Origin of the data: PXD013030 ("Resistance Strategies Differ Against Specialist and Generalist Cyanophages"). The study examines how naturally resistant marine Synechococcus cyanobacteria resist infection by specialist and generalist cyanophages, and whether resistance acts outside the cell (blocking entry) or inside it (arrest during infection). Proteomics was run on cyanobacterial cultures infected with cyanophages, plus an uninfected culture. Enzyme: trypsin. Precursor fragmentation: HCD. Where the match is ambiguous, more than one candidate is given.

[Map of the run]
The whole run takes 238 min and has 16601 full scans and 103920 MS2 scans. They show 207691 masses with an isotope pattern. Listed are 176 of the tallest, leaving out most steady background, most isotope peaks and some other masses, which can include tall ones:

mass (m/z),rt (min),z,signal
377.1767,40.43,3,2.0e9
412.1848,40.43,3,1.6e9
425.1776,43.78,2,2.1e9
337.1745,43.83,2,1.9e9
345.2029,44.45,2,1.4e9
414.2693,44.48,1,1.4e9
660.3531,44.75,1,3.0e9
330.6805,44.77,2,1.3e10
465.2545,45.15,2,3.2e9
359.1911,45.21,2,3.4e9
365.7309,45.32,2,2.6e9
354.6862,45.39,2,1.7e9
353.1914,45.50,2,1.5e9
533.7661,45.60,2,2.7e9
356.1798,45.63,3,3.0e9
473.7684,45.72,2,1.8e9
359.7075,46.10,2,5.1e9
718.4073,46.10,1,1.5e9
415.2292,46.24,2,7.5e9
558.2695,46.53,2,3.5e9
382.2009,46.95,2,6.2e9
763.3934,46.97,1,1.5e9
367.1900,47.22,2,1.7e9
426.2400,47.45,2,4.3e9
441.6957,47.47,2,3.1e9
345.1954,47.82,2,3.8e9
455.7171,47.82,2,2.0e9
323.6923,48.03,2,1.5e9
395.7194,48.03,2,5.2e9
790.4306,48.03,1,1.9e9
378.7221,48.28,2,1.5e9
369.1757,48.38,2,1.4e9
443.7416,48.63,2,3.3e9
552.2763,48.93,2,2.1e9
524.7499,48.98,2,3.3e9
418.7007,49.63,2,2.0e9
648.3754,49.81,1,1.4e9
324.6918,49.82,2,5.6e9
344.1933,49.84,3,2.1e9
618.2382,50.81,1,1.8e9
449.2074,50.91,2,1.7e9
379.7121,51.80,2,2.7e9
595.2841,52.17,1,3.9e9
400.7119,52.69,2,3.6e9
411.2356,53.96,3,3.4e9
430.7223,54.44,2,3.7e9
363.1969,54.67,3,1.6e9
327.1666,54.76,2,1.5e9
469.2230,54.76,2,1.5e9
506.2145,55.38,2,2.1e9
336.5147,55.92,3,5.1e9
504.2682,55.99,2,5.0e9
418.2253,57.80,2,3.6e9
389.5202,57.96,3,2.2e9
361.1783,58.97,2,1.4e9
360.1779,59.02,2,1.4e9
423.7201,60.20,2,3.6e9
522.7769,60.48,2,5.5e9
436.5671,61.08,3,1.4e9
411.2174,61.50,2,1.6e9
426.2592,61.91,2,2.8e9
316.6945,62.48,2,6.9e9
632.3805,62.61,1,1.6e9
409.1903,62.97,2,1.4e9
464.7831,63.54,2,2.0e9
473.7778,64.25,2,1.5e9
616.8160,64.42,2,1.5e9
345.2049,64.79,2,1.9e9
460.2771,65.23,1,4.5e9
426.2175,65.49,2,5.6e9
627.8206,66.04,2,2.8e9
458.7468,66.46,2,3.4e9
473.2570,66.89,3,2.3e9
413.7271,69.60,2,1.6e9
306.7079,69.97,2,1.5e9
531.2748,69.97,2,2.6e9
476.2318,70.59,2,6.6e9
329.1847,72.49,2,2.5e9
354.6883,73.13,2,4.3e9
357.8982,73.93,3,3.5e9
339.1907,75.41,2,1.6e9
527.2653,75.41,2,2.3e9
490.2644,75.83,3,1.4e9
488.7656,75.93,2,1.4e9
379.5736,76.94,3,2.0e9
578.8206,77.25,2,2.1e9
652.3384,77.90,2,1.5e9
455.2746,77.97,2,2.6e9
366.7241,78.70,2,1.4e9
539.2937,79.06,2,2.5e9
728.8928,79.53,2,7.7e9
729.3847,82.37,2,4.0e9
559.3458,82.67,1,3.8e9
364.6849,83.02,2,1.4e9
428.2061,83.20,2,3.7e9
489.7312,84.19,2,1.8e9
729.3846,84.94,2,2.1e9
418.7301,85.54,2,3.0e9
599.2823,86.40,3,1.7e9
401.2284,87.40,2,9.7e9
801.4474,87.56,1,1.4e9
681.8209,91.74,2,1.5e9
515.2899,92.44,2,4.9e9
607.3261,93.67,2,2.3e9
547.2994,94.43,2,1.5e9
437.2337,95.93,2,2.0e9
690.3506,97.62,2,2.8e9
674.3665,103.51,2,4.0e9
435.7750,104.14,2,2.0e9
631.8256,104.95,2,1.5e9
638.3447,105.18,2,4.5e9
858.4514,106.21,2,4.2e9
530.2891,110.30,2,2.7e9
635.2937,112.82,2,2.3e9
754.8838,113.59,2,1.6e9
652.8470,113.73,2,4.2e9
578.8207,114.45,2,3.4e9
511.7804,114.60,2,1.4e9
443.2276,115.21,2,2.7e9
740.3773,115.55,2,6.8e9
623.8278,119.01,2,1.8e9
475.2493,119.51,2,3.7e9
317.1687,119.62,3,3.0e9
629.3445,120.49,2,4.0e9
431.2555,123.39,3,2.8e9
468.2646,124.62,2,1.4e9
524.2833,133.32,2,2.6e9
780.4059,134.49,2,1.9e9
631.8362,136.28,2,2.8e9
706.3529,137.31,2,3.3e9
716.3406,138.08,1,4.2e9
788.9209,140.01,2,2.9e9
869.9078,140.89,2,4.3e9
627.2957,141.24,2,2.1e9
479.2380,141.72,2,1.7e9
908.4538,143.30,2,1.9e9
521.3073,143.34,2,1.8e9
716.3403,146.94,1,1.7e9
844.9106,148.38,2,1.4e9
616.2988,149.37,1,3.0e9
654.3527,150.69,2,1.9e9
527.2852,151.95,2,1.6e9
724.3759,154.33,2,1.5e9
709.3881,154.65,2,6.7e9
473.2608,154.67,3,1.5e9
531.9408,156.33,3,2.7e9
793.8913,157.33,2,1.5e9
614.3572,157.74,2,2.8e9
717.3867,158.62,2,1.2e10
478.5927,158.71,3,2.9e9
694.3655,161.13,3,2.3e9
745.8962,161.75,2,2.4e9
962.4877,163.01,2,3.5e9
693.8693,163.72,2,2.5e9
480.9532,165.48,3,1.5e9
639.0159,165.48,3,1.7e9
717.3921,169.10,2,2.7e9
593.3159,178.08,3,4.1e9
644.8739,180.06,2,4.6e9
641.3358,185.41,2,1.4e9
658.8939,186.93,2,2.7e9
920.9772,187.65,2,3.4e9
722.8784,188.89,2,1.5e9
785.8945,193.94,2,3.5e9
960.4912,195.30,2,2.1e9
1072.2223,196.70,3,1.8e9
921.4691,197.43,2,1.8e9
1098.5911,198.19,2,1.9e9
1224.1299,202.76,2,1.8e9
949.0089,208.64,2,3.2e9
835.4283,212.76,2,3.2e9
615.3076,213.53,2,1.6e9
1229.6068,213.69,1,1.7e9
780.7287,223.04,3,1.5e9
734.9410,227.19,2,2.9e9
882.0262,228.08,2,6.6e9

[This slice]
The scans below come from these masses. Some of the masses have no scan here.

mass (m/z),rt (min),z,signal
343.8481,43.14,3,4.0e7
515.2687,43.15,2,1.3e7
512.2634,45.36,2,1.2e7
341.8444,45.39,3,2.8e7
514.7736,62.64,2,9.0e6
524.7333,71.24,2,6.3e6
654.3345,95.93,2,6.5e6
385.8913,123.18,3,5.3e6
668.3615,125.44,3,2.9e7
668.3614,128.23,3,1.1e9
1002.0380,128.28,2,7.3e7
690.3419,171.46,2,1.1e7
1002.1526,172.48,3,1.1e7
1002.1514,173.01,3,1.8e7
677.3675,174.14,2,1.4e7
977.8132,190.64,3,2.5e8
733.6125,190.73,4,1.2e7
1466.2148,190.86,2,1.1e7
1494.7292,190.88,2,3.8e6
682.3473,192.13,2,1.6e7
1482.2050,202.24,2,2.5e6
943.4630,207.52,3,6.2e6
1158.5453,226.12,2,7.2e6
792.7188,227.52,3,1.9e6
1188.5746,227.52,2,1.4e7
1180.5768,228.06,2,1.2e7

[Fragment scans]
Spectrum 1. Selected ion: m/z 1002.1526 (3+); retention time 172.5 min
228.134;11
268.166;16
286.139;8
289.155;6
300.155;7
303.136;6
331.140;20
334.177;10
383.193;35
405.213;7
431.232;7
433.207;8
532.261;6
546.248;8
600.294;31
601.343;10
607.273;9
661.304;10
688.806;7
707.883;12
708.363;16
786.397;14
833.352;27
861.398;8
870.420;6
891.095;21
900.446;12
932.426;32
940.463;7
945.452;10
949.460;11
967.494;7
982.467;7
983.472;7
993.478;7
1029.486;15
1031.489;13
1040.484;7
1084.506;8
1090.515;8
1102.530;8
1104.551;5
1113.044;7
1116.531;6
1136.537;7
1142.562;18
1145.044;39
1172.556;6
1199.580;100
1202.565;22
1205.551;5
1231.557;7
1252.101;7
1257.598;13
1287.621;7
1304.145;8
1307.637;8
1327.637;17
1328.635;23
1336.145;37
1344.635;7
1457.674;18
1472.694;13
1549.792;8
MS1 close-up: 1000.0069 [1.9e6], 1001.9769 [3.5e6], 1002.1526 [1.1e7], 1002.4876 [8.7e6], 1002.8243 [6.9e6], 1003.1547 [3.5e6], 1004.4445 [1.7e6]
Fragment annotation: 532.261: y3 +H[Carbamidomethyl]YR; 661.304: y4 +E; 833.352: y6 +GD; 932.426: y7 +V; 1031.489: y8 +V; 1102.530: y9 +A; 1199.580: y10 +P; 600.294: y10 2+; 1327.637: y11 +Q; 982.467: y17 2+; 1145.044: y20 2+ +PLD; 1202.565: y21 2+ +D; 1252.101: y22 2+ +V; 1287.621: y23 2+ +A; 1336.145: y24 2+ +P; 891.095: y24 3+; 945.452: y25 3+ +Y; 334.177: b3 +GIY; 431.232: b4 +P; 601.343: b6 +AV; 1084.506: y9-H2O; 1113.044: y20-CH4SO 2+; 1136.537: y20-NH3 2+; 1304.145: y24-CH4SO 2+; 268.166: internal PAV; 286.139: internal AVD; 383.193: internal PAVD; 1328.635: y11 M+1
Assignment: GIYPAVDPLDSTSTM[Oxidation]LQPAVVGDEH[Carbamidomethyl]YR
ID confidence: 70%

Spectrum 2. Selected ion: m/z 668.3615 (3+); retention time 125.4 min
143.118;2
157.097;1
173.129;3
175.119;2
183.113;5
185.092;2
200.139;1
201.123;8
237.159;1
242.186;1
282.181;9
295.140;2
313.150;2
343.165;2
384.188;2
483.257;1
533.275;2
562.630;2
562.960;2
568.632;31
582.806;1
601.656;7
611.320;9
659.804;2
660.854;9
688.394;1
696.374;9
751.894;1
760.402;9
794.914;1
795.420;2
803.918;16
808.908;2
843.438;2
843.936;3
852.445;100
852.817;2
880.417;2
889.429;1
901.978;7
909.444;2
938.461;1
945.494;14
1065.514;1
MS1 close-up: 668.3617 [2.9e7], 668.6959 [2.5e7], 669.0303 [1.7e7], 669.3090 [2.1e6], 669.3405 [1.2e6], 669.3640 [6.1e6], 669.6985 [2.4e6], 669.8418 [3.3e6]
Fragment annotation: 175.119: y1 +R; 909.444: y9; 533.275: y10 2+ +R; 582.806: y11 2+ +V; 611.320: y12 2+ +G; 660.854: y13 2+ +V; 696.374: y14 2+ +A; 760.402: y15 2+ +Q; 803.918: y16 2+ +S; 852.445: y17 2+ +P; 568.632: y17 3+; 901.978: y18 2+ +V; 601.656: y18 3+; 945.494: y19 2+ +S; 201.123: b2 +IS; 751.894: y15-NH3 2+; 794.914: y16-H2O 2+; 843.438: y17-H2O 2+; 843.936: y17-NH3 2+; 183.113: b2-H2O; 282.181: b3-H2O; 173.129: a2; 157.097: internal VG; 185.092: internal PS; 295.140: internal PSQ-H2O; 313.150: internal PSQ; 384.188: internal PSQA; 483.257: internal PSQAV; 795.420: y16-H2O 2+ M+1
Assignment: ISVPSQAVGVRPSASFTSGR
ID confidence: 99%

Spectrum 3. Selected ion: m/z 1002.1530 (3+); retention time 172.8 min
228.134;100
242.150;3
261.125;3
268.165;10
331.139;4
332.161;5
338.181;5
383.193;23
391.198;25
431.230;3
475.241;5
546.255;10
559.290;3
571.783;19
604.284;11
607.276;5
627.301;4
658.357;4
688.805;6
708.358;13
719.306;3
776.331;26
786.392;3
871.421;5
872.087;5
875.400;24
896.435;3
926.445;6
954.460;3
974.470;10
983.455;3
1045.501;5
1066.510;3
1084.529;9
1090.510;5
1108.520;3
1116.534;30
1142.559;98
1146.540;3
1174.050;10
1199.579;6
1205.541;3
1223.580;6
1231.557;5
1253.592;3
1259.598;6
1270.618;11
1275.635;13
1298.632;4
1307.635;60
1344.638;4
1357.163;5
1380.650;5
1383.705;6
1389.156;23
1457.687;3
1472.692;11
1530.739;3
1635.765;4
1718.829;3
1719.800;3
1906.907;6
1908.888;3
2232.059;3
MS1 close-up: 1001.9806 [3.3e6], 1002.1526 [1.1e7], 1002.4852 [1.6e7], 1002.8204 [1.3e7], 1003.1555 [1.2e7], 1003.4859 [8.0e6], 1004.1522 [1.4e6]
Fragment annotation: 338.181: y2 +YR; 475.241: y3 +H; 604.284: y4 +E; 719.306: y5 +D; 776.331: y6 +G; 875.400: y7 +V; 974.470: y8 +V; 1045.501: y9 +A; 1142.559: y10 +P; 571.783: y10 2+; 1270.618: y11 +Q; 1383.705: y12 +L; 1530.739: y13 +M[Oxidation]; 1718.829: y15 +ST; 1906.907: y17 +ST; 2232.059: y20 +PLD; 1116.534: y20 2+; 1174.050: y21 2+ +D; 1223.580: y22 2+ +V; 1307.635: y24 2+ +PA; 872.087: y24 3+; 1389.156: y25 2+ +Y; 926.445: y25 3+; 228.134: b2 +[Carbamidomethyl]-GI; 391.198: b3 +Y; 559.290: b5 +PA; 658.357: b6 +V; 1253.592: y11-NH3; 627.301: y11-NH3 2+; 1084.529: y20-CH4SO 2+; 1275.635: y24-CH4SO 2+; 1298.632: y24-H2O 2+; 1357.163: y25-CH4SO 2+; 1380.650: y25-NH3 2+; 242.150: internal LQ; 261.125: internal YP; 268.165: internal PAV; 332.161: internal YPA; 383.193: internal PAVD; 431.230: internal YPAV
Assignment: [Carbamidomethyl]-GIYPAVDPLDSTSTM[Oxidation]LQPAVVGDEHYR
ID confidence: 70%

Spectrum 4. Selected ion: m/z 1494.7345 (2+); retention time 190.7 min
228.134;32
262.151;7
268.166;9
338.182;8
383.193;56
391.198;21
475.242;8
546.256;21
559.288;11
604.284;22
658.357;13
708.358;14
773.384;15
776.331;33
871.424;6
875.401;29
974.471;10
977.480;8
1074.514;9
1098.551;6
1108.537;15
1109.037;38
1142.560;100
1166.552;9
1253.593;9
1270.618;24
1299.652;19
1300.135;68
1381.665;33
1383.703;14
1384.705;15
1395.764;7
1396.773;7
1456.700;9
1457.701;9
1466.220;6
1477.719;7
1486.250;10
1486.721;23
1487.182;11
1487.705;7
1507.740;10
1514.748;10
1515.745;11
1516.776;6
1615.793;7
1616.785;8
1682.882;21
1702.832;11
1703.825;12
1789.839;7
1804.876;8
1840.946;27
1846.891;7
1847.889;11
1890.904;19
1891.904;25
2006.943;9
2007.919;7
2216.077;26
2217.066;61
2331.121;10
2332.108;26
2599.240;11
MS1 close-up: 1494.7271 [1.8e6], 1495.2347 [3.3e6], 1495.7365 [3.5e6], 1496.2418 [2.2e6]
Fragment annotation: 338.182: y2 +YR; 475.242: y3 +H; 604.284: y4 +E; 776.331: y6 +GD; 875.401: y7 +V; 974.471: y8 +V; 1142.560: y10 +PA; 1270.618: y11 +Q; 1383.703: y12 +L; 1514.748: y13 +M; 1615.793: y14 +T; 1702.832: y15 +S; 1890.904: y17 +ST; 2216.077: y20 +PLD; 1108.537: y20 2+; 228.134: b2 +[Carbamidomethyl]-GI; 391.198: b3 +Y; 559.288: b5 +PA; 658.357: b6 +V; 773.384: b7 +D; 1098.551: b10 +PLD; 1846.891: b17; 1253.593: y11-NH3; 1456.700: b14-H2O; 268.166: internal PAV; 383.193: internal PAVD; 1109.037: y20 2+ M+1; 1384.705: y12 M+1; 1457.701: b14-H2O M+1; 1515.745: y13 M+1; 1616.785: y14 M+1; 1703.825: y15 M+1; 1847.889: b17 M+1; 1891.904: y17 M+1; 2217.066: y20 M+1
Assignment: [Carbamidomethyl]-GIYPAVDPLDSTSTMLQPAVVGDEHYR
ID confidence: 65%

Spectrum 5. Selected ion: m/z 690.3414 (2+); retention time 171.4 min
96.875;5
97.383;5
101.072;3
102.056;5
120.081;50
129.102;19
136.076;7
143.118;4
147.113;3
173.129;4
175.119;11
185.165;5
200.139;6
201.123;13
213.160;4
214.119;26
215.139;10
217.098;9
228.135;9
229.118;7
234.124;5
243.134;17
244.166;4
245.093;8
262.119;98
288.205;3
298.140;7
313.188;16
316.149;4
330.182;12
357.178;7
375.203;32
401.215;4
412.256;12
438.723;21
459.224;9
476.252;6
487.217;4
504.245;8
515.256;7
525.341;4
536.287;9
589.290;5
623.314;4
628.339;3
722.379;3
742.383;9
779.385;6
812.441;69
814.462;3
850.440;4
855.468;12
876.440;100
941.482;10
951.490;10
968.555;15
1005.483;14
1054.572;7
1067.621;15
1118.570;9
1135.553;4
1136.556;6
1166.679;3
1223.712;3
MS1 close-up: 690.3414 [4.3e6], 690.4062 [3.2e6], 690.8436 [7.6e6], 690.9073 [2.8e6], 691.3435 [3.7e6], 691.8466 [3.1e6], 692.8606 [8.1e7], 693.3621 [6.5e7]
Fragment annotation: 175.119: y1 +R; 536.287: y4 +TLM[Oxidation]; 779.385: y6 +GW; 876.440: y7 +P; 438.723: y7 2+; 1005.483: y8 +E; 1118.570: y9 +L; 262.119: b2 +FN; 375.203: b3 +L; 504.245: b4 +E; 812.441: y7-CH4SO; 941.482: y8-CH4SO; 1054.572: y9-CH4SO; 245.093: b2-NH3; 487.217: b4-NH3; 234.124: a2; 476.252: a4; 200.139: internal NL-CO; 215.139: internal TL; 228.135: internal NL; 243.134: internal LE; 357.178: internal NLE; 102.056: immonium E; 120.081: immonium F
Assignment: FNLEPGWTLM[Oxidation]R
ID confidence: 99%

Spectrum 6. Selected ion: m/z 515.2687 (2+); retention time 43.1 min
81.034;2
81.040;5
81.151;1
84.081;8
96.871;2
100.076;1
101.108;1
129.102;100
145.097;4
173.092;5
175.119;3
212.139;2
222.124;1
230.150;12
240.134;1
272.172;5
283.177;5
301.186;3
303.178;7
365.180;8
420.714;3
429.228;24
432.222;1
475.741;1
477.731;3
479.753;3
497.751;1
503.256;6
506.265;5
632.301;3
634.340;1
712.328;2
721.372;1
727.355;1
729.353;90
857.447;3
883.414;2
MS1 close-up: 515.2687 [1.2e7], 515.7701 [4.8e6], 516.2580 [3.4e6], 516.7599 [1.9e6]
Fragment annotation: 175.119: y1 +R; 303.178: y2 +Q; 432.222: y3 +E; 503.256: y4 +A; 632.301: y5 +E; 729.353: y6 +P; 365.180: y6 2+; 857.447: y7 +K; 429.228: y7 2+; 479.753: y8 2+ +T; 173.092: b2 +AT; 301.186: b3 +K; 727.355: b7; 712.328: y6-NH3; 420.714: y7-NH3 2+; 283.177: b3-H2O; 145.097: a2; 506.265: p-H2O 2+; 212.139: internal TK-H2O; 230.150: internal TK; 84.081: immonium K-NH3; 101.108: immonium K
Assignment: ATKPEAEQR
ID confidence: 99%

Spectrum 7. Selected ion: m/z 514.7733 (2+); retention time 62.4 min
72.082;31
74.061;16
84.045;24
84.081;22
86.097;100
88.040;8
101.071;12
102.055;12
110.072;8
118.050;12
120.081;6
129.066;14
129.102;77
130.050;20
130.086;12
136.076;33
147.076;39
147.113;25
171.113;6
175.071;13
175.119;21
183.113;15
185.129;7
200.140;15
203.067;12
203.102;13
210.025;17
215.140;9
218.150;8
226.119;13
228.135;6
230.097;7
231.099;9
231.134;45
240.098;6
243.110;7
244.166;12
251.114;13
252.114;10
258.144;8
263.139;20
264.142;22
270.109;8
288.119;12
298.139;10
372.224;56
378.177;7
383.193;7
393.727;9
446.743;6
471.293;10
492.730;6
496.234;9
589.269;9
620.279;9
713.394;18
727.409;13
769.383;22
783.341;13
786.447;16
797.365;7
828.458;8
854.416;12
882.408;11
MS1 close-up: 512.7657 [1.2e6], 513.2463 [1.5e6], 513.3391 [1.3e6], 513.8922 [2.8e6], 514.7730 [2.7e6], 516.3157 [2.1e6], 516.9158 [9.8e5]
Fragment annotation: 147.113: y1 +K; 372.224: y3 +PQ; 471.293: y4 +V; 713.394: y6 +NQ; 203.067: b2 +DS; 129.102: y1-H2O; 130.086: y1-NH3; 258.144: y2-NH3; 298.139: b3-H2O; 88.040: a1; 175.071: a2; 72.082: immonium V; 84.045: immonium Q-NH3; 84.081: immonium K-NH3; 86.097: immonium L/I; 101.071: immonium Q
Assignment: DSLNQVPQK
ID confidence: 99%

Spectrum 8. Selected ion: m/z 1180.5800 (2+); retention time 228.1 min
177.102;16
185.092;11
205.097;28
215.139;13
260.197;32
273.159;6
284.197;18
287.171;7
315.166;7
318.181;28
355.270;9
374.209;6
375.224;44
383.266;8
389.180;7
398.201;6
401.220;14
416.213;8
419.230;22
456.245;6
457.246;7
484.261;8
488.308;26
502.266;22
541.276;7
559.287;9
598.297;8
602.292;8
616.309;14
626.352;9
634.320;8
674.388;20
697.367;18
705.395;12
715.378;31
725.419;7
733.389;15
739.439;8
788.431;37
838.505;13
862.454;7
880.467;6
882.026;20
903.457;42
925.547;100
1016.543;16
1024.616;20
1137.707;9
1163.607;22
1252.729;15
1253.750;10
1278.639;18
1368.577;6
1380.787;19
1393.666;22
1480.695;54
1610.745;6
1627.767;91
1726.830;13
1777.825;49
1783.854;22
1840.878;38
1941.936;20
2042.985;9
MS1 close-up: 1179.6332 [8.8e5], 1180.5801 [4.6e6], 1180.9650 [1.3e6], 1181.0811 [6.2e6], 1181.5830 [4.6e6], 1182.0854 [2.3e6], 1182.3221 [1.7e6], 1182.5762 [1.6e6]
Fragment annotation: 260.197: y2 +LK; 375.224: y3 +D; 488.308: y4 +I; 674.388: y5 +W; 788.431: y6 +N; 903.457: y7 +D; 1016.543: y8 +I; 1163.607: y9 +F; 1278.639: y10 +D; 1393.666: y11 +D; 1480.695: y12 +S; 1627.767: y13 +F; 1726.830: y14 +V; 1783.854: y15 +G; 1840.878: y16 +G; 1941.936: y17 +T; 2042.985: y18 +T; 205.097: b2 +GF; 318.181: b3 +L; 419.230: b4 +T; 634.320: b7 +TGG; 733.389: b8 +V; 1610.745: y13-NH3; 401.220: b4-H2O; 502.266: b5-H2O; 559.287: b6-H2O; 616.309: b7-H2O; 715.378: b8-H2O; 862.454: b9-H2O; 177.102: a2; 705.395: a8; 215.139: internal LT; 315.166: internal TGGV
Assignment: GFLTTGGVFSDDFIDNWIDLK
ID confidence: 99%

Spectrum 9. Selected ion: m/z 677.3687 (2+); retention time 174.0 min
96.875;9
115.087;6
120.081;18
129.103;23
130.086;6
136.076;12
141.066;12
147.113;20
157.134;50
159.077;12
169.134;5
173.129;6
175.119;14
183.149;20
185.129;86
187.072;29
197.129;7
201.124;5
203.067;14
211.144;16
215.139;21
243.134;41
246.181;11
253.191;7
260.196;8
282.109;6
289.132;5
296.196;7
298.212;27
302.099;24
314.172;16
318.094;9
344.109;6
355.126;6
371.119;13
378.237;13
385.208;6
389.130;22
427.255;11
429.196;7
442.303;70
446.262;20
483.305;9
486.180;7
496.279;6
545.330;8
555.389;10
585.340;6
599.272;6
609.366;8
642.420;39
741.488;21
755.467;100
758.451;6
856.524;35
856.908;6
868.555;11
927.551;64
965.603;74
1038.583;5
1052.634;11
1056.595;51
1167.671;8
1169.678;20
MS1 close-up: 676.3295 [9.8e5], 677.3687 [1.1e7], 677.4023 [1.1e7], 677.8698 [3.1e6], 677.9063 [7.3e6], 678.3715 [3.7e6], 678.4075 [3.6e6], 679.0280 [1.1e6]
Fragment annotation: 147.113: y1 +K; 260.196: y2 +L; 446.262: y4 +GE; 545.330: y5 +V; 755.467: y7 +PL; 378.237: y7 2+; 868.555: y8 +L; 965.603: y9 +P; 483.305: y9 2+; 1052.634: y10 +S; 1167.671: y11 +D; 187.072: b2 +AD; 302.099: b3 +D; 389.130: b4 +S; 486.180: b5 +P; 599.272: b6 +L; 129.103: y1-H2O; 130.086: y1-NH3; 371.119: b4-H2O; 159.077: a2; 318.094: internal DDS; 496.279: internal PLVGE; 609.366: internal PLVGEL
Assignment: ADDSPLPLVGELK
ID confidence: 99%
Likely interfering peptide: ALLEADVSLPVVK (2+, m/z 677.40): 185.129: b2; 246.181: y2; 298.212: b3; 427.255: b4; 442.303: y4; 555.389: y5; 642.420: y6; 741.488: y7; 927.551: y9; 1056.595: y10; 1169.678: y11

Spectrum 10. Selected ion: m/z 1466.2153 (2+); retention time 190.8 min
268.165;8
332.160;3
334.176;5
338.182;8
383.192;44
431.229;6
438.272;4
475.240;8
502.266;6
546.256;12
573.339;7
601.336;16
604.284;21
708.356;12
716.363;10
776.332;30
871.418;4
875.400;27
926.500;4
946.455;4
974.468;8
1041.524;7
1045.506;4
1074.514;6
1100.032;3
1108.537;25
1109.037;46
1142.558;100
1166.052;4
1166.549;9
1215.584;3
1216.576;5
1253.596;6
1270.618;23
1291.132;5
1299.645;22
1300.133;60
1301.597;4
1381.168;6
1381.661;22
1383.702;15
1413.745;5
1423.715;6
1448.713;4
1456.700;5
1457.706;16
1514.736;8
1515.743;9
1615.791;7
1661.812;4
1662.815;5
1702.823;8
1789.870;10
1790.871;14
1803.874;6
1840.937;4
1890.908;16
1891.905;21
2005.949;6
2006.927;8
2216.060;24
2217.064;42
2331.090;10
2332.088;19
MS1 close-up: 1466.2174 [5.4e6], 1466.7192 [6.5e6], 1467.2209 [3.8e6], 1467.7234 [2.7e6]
Fragment annotation: 338.182: y2 +YR; 475.240: y3 +H; 604.284: y4 +E; 776.332: y6 +GD; 875.400: y7 +V; 974.468: y8 +V; 1045.506: y9 +A; 1142.558: y10 +P; 1270.618: y11 +Q; 1383.702: y12 +L; 1514.736: y13 +M; 1615.791: y14 +T; 1702.823: y15 +S; 1803.874: y16 +T; 1890.908: y17 +S; 2216.060: y20 +PLD; 1108.537: y20 2+; 2331.090: y21 +D; 1166.052: y21 2+; 1215.584: y22 2+ +V; 1381.168: y25 2+ +YPA; 334.176: b3 +GIY; 431.229: b4 +P; 502.266: b5 +A; 601.336: b6 +V; 716.363: b7 +D; 926.500: b9 +PL; 1041.524: b10 +D; 1661.812: b16; 1789.870: b17 +Q; 1253.596: y11-NH3; 1100.032: y20-NH3 2+; 573.339: a6; 1457.706: p-NH3 2+; 268.165: internal PAV; 332.160: internal YPA; 383.192: internal PAVD; 1109.037: y20 2+ M+1; 1166.549: y21 2+ M+1; 1515.743: y13 M+1; 1662.815: b16 M+1; 1790.871: b17 M+1; 1891.905: y17 M+1; 2217.064: y20 M+1; 2332.088: y21 M+1
Assignment: GIYPAVDPLDSTSTMLQPAVVGDEHYR
ID confidence: 99%

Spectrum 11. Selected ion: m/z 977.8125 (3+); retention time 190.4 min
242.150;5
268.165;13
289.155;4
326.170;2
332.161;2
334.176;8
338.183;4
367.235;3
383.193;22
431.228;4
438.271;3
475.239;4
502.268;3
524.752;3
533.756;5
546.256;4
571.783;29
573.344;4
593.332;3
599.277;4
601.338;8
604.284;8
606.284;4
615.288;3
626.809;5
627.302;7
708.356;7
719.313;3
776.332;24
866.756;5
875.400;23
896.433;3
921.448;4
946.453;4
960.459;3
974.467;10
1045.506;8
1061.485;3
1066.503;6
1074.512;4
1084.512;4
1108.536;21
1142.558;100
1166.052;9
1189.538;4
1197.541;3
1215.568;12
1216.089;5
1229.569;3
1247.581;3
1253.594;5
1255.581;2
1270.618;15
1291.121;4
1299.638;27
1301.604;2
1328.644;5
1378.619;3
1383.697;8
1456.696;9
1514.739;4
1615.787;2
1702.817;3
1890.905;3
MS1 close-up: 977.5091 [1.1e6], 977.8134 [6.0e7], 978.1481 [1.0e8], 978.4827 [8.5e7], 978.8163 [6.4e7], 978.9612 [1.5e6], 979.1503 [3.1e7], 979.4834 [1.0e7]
The same neutral mass as scan 10, at another charge and at about the same time. Recurring here: scan 10's y11, y12, y13, y14, y15, y17, y20 2+ and y21 2+.
Fragment annotation: 338.183: y2 +YR; 475.239: y3 +H; 604.284: y4 +E; 719.313: y5 +D; 776.332: y6 +G; 875.400: y7 +V; 974.467: y8 +V; 1045.506: y9 +A; 1142.558: y10 +P; 571.783: y10 2+; 1270.618: y11 +Q; 1383.697: y12 +L; 1514.739: y13 +M; 1615.787: y14 +T; 1702.817: y15 +S; 1890.905: y17 +ST; 1108.536: y20 2+ +PLD; 1166.052: y21 2+ +D; 1299.638: y24 2+ +PAV; 866.756: y24 3+; 334.176: b3 +GIY; 431.228: b4 +P; 502.268: b5 +A; 601.338: b6 +V; 1253.594: y11-NH3; 626.809: y11-H2O 2+; 627.302: y11-NH3 2+; 1291.121: y24-NH3 2+; 573.344: a6; 242.150: internal LQ; 268.165: internal PAV; 326.170: internal DPL; 332.161: internal YPA; 367.235: internal PAVV; 383.193: internal PAVD; 593.332: internal PAVDPL
Assignment: GIYPAVDPLDSTSTMLQPAVVGDEHYR
ID confidence: 99%

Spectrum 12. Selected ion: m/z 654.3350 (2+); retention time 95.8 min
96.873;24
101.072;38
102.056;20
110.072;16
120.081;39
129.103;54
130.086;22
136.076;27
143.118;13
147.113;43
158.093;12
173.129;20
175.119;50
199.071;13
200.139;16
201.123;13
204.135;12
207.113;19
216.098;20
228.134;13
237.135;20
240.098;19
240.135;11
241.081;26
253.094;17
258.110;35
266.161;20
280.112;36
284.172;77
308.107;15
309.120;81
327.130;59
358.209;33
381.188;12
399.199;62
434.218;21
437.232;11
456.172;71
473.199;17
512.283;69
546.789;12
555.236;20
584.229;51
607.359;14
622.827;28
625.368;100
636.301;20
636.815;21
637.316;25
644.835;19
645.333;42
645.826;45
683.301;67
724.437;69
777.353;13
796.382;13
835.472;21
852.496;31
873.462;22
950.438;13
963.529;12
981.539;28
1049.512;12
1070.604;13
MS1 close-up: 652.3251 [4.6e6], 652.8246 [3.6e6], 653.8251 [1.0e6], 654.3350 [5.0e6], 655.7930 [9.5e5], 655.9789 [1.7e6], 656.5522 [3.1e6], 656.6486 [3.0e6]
Fragment annotation: 147.113: y1 +K; 284.172: y2 +H; 399.199: y3 +D; 512.283: y4 +I; 625.368: y5 +I; 724.437: y6 +V; 852.496: y7 +Q; 981.539: y8 +E; 199.071: b2 +[Gln->pyro-Glu]-QS; 327.130: b3 +Q; 456.172: b4 +E; 584.229: b5 +Q; 683.301: b6 +V; 796.382: b7 +I; 129.103: y1-H2O; 130.086: y1-NH3; 266.161: y2-H2O; 381.188: y3-H2O; 607.359: y5-H2O; 835.472: y7-NH3; 963.529: y8-H2O; 546.789: y9-NH3 2+; 309.120: b3-H2O; 645.333: p-H2O 2+; 645.826: p-NH3 2+; 200.139: internal QV-CO; 216.098: internal SQ; 228.134: internal QV; 240.098: internal QE-H2O; 253.094: internal DH; 258.110: internal QE; 473.199: internal SQEQ; 101.072: immonium Q; 102.056: immonium E; 110.072: immonium H
Assignment: [Gln->pyro-Glu]-QSQEQVIIDHK
ID confidence: 99%

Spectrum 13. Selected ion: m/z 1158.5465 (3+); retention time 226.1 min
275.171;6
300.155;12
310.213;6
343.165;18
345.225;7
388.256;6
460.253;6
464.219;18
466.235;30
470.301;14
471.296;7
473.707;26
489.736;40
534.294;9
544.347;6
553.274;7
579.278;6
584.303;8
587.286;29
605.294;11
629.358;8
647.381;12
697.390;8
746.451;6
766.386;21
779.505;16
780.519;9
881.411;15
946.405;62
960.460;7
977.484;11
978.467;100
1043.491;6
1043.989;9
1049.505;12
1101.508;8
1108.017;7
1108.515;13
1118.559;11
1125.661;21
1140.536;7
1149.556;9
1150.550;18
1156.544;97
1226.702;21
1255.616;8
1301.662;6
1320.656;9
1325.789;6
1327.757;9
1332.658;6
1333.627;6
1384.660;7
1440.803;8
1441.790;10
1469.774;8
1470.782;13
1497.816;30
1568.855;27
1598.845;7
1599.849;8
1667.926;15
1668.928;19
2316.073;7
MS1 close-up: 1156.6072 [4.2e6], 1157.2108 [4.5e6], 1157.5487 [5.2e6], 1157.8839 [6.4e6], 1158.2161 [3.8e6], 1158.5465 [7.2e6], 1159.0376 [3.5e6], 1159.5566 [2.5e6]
Fragment annotation: 345.225: y3 +AVR; 460.253: y4 +D; 946.405: y8; 473.707: y8 2+; 1156.544: y10 +PI; 1255.616: y11 +V; 1384.660: y12 +E; 310.213: internal PLV
Assignment: LDIPLVSM[Oxidation]LDTNC[Carbamidomethyl]DPDLC[Carbamidomethyl]EVPIPC[Carbamidomethyl]NDDAVR isolated at M+1
ID confidence: 50%
Could also be: LDIPLVSM[Oxidation]LDTN[Deamidated]C[Carbamidomethyl]DPDLC[Carbamidomethyl]EVPIPC[Carbamidomethyl]NDDAVR (confidence 5%)
Either deamidation, or the instrument picked a heavier isotope.

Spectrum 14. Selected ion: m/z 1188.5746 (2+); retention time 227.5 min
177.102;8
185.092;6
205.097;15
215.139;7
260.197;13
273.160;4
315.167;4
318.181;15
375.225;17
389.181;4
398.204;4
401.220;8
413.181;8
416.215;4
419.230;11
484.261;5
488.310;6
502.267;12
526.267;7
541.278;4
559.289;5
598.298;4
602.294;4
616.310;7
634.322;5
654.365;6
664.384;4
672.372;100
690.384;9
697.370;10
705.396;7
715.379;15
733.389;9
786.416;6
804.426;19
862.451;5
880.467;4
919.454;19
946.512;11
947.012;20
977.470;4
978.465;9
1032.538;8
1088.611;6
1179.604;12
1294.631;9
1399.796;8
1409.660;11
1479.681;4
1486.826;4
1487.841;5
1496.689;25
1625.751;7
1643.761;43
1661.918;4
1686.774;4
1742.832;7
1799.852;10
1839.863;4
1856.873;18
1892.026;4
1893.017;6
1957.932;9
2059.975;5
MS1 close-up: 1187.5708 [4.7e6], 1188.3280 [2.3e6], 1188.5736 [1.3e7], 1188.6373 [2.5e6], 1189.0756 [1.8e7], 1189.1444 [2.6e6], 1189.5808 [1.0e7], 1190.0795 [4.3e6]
Compared with scan 8, this peptide measures about 15.99 Da heavier. The peaks in common include that scan's b2, b3, b4, b7, b8, y2, y3 and y4. Moved by the same mass: that scan's y5 to 690.384, y6 to 804.426, y7 to 919.454, y8 to 1032.538, y9 to 1179.604.
Fragment annotation: 260.197: y2 +LK; 375.225: y3 +D; 488.310: y4 +I; 690.384: y5 +W[Oxidation]; 804.426: y6 +N; 919.454: y7 +D; 1032.538: y8 +I; 1179.604: y9 +F; 1294.631: y10 +D; 1409.660: y11 +D; 1496.689: y12 +S; 1643.761: y13 +F; 1742.832: y14 +V; 1799.852: y15 +G; 1856.873: y16 +G; 1957.932: y17 +T; 205.097: b2 +GF; 318.181: b3 +L; 419.230: b4 +T; 634.322: b7 +TGG; 733.389: b8 +V; 1686.774: b16; 672.372: y5-H2O; 786.416: y6-H2O; 1625.751: y13-H2O; 401.220: b4-H2O; 502.267: b5-H2O; 559.289: b6-H2O; 616.310: b7-H2O; 715.379: b8-H2O; 862.451: b9-H2O; 177.102: a2; 705.396: a8; 215.139: internal LT; 315.167: internal TGGV
Assignment: GFLTTGGVFSDDFIDNW[Oxidation]IDLK
ID confidence: 90%

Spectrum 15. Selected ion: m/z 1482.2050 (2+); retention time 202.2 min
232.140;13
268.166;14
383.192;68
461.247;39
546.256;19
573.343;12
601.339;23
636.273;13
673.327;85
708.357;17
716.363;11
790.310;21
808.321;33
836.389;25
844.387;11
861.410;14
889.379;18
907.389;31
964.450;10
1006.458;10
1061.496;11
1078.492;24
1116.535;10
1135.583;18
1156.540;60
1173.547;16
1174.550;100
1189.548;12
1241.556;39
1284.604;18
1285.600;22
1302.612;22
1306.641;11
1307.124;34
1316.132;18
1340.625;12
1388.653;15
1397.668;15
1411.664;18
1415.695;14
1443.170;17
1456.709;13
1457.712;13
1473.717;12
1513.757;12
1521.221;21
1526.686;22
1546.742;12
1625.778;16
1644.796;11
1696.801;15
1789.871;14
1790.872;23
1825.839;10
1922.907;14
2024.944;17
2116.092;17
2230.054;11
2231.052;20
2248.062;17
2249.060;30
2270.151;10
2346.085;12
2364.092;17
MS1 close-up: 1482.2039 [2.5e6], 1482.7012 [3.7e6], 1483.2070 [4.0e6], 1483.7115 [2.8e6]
Fragment annotation: 1061.496: y9; 1174.550: y10 +P[Oxidation]; 1302.612: y11 +Q; 1415.695: y12 +L; 1546.742: y13 +M; 1922.907: y17; 2248.062: y20 +PLD; 601.339: b6; 716.363: b7 +D; 1789.871: b17; 1156.540: y10-H2O; 1284.604: y11-H2O; 2230.054: y20-H2O; 2231.052: y20-NH3; 1173.547: y21-NH3 2+; 1307.124: y24-NH3 2+; 1388.653: y25-NH3 2+; 573.343: a6; 268.166: internal PAV; 383.192: internal PAVD; 1285.600: y11-H2O M+1; 1790.872: b17 M+1; 2249.060: y20 M+1
Assignment: GIYPAVDPLDSTSTMLQP[Oxidation]AVVGDEH[Oxidation]YR
ID confidence: 40%

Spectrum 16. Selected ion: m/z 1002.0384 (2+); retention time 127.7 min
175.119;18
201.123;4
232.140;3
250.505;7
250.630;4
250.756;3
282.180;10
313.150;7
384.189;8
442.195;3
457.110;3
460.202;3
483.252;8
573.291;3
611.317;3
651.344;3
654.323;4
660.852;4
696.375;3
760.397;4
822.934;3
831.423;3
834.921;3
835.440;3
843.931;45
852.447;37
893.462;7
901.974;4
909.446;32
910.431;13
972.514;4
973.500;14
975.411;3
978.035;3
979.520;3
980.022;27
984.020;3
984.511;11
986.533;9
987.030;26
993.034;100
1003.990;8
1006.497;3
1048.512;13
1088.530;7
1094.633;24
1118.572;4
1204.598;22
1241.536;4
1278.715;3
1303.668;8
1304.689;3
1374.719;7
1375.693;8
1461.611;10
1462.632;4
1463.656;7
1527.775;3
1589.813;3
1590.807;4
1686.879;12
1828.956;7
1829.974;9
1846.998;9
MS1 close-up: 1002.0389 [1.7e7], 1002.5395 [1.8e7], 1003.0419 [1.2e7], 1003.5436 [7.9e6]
Same neutral mass as scan 2, at another charge, but 2 min later. Shared peaks include scan 2's y1, y9, y12 2+, y13 2+, y14 2+, y15 2+, y17 2+ and y18 2+.
Fragment annotation: 175.119: y1 +R; 232.140: y2 +G; 654.323: y6; 909.446: y9 +PSA; 611.317: y12 2+ +GVR; 660.852: y13 2+ +V; 696.375: y14 2+ +A; 760.397: y15 2+ +Q; 852.447: y17 2+ +PS; 901.974: y18 2+ +V; 201.123: b2 +IS; 1094.633: b11; 1278.715: b13 +PS; 1828.956: b19; 1048.512: y10-NH3; 1204.598: y12-NH3; 1303.668: y13-NH3; 1374.719: y14-NH3; 1589.813: y16-NH3; 1686.879: y17-NH3; 843.931: y17-NH3 2+; 893.462: y18-NH3 2+; 282.180: b3-H2O; 993.034: p-H2O 2+; 313.150: internal PSQ; 384.189: internal PSQA; 1590.807: y16-NH3 M+1; 1829.974: b19 M+1
Assignment: ISVPSQAVGVRPSASFTSGR
ID confidence: 99%

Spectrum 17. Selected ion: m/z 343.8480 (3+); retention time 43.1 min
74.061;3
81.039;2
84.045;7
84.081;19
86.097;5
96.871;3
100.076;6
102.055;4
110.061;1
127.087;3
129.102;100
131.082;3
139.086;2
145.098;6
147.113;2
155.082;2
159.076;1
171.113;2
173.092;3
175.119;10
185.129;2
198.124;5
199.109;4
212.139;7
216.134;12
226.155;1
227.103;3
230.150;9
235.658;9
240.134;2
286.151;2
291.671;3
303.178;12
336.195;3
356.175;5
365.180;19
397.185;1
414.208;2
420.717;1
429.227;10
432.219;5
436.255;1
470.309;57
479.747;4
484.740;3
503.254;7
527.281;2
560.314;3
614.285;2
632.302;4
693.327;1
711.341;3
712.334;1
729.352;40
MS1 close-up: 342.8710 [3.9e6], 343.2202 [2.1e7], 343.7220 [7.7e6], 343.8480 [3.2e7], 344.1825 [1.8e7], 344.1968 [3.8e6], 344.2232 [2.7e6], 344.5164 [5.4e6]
Same neutral mass as scan 6, at another charge and at about the same time. Recurring here: that scan's y2, y3, y4, y5, y6, y6 2+, y7 2+ and y8 2+.
Fragment annotation: 175.119: y1 +R; 303.178: y2 +Q; 432.219: y3 +E; 503.254: y4 +A; 632.302: y5 +E; 729.352: y6 +P; 365.180: y6 2+; 429.227: y7 2+ +K; 479.747: y8 2+ +T; 173.092: b2 +AT; 527.281: b5 +KPE; 286.151: y2-NH3; 414.208: y3-H2O; 614.285: y5-H2O; 711.341: y6-H2O; 712.334: y6-NH3; 356.175: y6-H2O 2+; 420.717: y7-NH3 2+; 155.082: b2-H2O; 145.098: a2; 74.061: immonium T; 84.045: immonium E-H2O; 84.081: immonium K-NH3; 102.055: immonium E
Assignment: ATKPEAEQR
ID confidence: 99%

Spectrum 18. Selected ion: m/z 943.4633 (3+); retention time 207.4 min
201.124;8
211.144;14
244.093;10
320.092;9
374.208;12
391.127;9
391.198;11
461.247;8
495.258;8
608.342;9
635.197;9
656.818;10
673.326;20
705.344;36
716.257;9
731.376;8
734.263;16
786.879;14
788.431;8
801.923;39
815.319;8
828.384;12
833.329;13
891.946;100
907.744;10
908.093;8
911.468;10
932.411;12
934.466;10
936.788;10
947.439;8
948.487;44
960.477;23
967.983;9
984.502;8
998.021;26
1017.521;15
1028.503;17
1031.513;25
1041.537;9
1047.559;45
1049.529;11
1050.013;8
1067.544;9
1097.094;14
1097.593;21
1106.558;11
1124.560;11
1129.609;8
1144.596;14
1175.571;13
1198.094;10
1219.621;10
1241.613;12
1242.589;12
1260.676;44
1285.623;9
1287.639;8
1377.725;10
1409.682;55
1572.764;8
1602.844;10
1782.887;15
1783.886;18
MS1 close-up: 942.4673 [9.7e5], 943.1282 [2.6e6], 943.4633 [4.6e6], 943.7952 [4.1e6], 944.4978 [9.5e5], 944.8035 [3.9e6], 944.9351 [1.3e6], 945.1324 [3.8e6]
Fragment annotation: 828.384: y8; 1028.503: y10 +SI; 1175.571: y11 +F; 656.818: y12 2+ +H; 1409.682: y13 +P; 705.344: y13 2+; 1572.764: y14 +Y; 786.879: y14 2+; 1782.887: y16 +PL; 891.946: y16 2+; 948.487: y17 2+ +L; 998.021: y18 2+ +V; 1047.559: y19 2+ +V; 1097.094: y20 2+ +V; 244.093: b3 +ADG; 391.127: b4 +M[Oxidation]; 635.197: b6 +DE; 734.263: b7 +V; 833.329: b8 +V; 932.411: b9 +V; 716.257: b7-H2O; 815.319: b8-H2O; 201.124: internal SI; 211.144: internal LP; 320.092: internal DGM[Oxidation]; 374.208: internal PLY; 1097.593: y20 2+ M+1; 1783.886: y16 M+1
Assignment: ADGM[Oxidation]DEVVVLPLYPHFSISTSGSSFR isolated at M+1
ID confidence: 99%

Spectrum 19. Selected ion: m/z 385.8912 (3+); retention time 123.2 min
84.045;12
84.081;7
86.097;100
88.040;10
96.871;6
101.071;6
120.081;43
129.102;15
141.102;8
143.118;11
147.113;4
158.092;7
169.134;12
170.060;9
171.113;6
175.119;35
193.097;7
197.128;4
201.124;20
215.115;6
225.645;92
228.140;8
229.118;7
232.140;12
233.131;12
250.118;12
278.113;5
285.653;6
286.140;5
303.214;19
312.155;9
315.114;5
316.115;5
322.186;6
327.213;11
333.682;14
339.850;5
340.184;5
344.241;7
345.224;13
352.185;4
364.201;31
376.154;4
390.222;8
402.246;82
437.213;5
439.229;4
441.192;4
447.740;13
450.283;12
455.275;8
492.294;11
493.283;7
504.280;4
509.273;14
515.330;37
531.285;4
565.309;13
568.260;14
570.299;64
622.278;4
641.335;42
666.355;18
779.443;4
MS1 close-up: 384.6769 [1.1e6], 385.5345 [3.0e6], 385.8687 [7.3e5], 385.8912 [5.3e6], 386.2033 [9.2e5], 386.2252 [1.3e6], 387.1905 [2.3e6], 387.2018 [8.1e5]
Fragment annotation: 175.119: y1 +R; 232.140: y2 +G; 345.224: y3 +L; 402.246: y4 +G; 515.330: y5 +L; 327.213: b3 +RGL; 455.275: b4 +Q; 228.140: b4 2+; 570.299: b5 +D; 285.653: b5 2+; 641.335: b6 +A; 158.092: y1-NH3; 215.115: y2-NH3; 143.118: internal GL-CO; 171.113: internal GL; 84.045: immonium Q-NH3; 86.097: immonium L/I; 88.040: immonium D; 101.071: immonium Q
Assignment: RGLQDALGLGR
ID confidence: 99%

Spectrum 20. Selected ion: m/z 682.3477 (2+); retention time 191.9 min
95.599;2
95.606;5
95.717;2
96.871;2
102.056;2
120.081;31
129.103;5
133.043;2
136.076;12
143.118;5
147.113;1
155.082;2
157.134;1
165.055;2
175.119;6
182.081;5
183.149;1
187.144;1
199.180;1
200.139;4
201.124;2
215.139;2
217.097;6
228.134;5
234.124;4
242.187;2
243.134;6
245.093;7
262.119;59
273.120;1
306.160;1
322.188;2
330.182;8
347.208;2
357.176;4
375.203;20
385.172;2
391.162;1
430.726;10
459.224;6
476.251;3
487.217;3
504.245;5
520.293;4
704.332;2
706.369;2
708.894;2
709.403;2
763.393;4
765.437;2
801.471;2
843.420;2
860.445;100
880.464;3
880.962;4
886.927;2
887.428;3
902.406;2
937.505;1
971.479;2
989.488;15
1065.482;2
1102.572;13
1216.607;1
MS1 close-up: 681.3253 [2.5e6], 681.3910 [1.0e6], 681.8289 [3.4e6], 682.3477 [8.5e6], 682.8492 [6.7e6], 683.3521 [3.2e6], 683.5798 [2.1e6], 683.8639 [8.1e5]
Compared with scan 5, the neutral mass is about 15.99 Da lighter. Shared peaks include scan 5's b2, b3, b4 and y1. Moved by the same mass, divided by the ion's charge: scan 5's y4 to 520.293, y6 to 763.393, y7 to 860.445, y7 2+ to 430.726, y8 to 989.488.
Fragment annotation: 175.119: y1 +R; 306.160: y2 +M; 520.293: y4 +TL; 706.369: y5 +W; 763.393: y6 +G; 860.445: y7 +P; 430.726: y7 2+; 989.488: y8 +E; 1102.572: y9 +L; 1216.607: y10 +N; 262.119: b2 +FN; 375.203: b3 +L; 504.245: b4 +E; 843.420: y7-NH3; 971.479: y8-H2O; 245.093: b2-NH3; 487.217: b4-NH3; 234.124: a2; 347.208: a3; 476.251: a4; 155.082: internal PG; 187.144: internal TL-CO; 200.139: internal NL-CO; 215.139: internal TL; 228.134: internal NL; 243.134: internal LE; 357.176: internal NLE; 102.056: immonium E; 120.081: immonium F
Assignment: FNLEPGWTLMR
ID confidence: 99%

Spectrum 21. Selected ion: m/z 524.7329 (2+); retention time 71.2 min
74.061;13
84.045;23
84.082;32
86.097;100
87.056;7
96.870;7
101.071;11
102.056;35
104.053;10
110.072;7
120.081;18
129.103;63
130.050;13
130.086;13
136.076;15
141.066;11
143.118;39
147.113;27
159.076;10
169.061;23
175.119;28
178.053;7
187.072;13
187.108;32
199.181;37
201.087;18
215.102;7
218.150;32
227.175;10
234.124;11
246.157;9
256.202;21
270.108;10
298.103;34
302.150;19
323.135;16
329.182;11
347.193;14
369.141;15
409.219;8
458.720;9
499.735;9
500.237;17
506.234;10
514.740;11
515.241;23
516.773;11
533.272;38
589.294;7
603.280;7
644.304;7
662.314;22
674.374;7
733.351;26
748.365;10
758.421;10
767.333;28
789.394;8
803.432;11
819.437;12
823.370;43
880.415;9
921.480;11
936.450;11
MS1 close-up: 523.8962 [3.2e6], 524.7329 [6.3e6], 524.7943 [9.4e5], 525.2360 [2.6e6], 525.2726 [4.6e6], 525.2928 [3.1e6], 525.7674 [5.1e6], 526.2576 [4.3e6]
Fragment annotation: 147.113: y1 +K; 218.150: y2 +A; 347.193: y3 +E; 533.272: y4 +W; 662.314: y5 +E; 733.351: y6 +A; 187.072: b2 +EG; 129.103: y1-H2O; 130.086: y1-NH3; 329.182: y3-H2O; 644.304: y5-H2O; 169.061: b2-H2O; 298.103: b3-H2O; 369.141: b4-H2O; 102.056: a1; 159.076: a2; 84.045: immonium E-H2O; 84.082: immonium K-NH3
Assignment: EGEAEWEAK
ID confidence: 99%

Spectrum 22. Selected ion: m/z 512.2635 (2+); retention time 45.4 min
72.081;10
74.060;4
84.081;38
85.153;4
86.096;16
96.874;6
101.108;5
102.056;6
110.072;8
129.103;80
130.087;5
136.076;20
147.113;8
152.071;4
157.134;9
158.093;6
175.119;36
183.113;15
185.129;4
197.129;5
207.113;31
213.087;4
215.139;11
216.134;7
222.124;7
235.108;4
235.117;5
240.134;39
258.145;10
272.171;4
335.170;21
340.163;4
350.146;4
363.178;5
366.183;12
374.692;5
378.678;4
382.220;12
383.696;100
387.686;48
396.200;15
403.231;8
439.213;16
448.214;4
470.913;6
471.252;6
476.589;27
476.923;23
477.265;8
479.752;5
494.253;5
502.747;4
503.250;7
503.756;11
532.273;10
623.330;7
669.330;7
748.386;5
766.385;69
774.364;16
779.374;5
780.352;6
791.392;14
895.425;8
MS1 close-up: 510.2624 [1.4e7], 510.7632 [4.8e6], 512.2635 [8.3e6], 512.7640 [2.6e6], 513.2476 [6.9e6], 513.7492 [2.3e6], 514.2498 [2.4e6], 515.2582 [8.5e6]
Fragment annotation: 175.119: y1 +R; 403.231: y3 +LD; 532.273: y4 +E; 669.330: y5 +H; 335.170: y5 2+; 766.385: y6 +P; 383.696: y6 2+; 895.425: y7 +E; 448.214: y7 2+; 258.145: b2 +KE; 158.093: y1-NH3; 374.692: y6-H2O 2+; 439.213: y7-H2O 2+; 240.134: b2-H2O; 101.108: a1; 503.756: p-NH3 2+; 235.117: internal PH; 84.081: immonium K-NH3; 86.096: immonium L/I; 102.056: immonium E; 110.072: immonium H
Assignment: KEPHELDR
ID confidence: 99%

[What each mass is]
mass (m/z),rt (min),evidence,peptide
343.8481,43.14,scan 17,ATKPEAEQR
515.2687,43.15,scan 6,ATKPEAEQR
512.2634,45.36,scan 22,KEPHELDR
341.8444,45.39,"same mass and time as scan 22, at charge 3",KEPHELDR
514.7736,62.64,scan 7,DSLNQVPQK
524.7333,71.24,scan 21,EGEAEWEAK
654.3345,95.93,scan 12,[Gln->pyro-Glu]-QSQEQVIIDHK
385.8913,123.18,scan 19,RGLQDALGLGR
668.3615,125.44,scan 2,ISVPSQAVGVRPSASFTSGR
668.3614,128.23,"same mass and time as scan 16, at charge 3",ISVPSQAVGVRPSASFTSGR
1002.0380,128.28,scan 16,ISVPSQAVGVRPSASFTSGR
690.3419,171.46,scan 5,FNLEPGWTLM[Oxidation]R
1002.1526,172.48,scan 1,GIYPAVDPLDSTSTM[Oxidation]LQPAVVGDEH[Carbamidomethyl]YR (uncertain)
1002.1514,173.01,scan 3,[Carbamidomethyl]-GIYPAVDPLDSTSTM[Oxidation]LQPAVVGDEHYR (uncertain)
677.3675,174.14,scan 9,ADDSPLPLVGELK
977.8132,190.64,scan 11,GIYPAVDPLDSTSTMLQPAVVGDEHYR
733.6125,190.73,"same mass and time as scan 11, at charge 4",GIYPAVDPLDSTSTMLQPAVVGDEHYR
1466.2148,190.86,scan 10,GIYPAVDPLDSTSTMLQPAVVGDEHYR
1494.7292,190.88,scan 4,[Carbamidomethyl]-GIYPAVDPLDSTSTMLQPAVVGDEHYR (uncertain)
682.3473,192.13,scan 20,FNLEPGWTLMR
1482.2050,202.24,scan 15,GIYPAVDPLDSTSTMLQP[Oxidation]AVVGDEH[Oxidation]YR (only a guess)
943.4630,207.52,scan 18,ADGM[Oxidation]DEVVVLPLYPHFSISTSGSSFR isolated at M+1
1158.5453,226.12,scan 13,LDIPLVSM[Oxidation]LDTNC[Carbamidomethyl]DPDLC[Carbamidomethyl]EVPIPC[Carbamidomethyl]NDDAVR isolated at M+1 (uncertain)
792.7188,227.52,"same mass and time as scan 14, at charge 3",GFLTTGGVFSDDFIDNW[Oxidation]IDLK
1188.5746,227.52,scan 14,GFLTTGGVFSDDFIDNW[Oxidation]IDLK
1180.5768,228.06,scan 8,GFLTTGGVFSDDFIDNWIDLK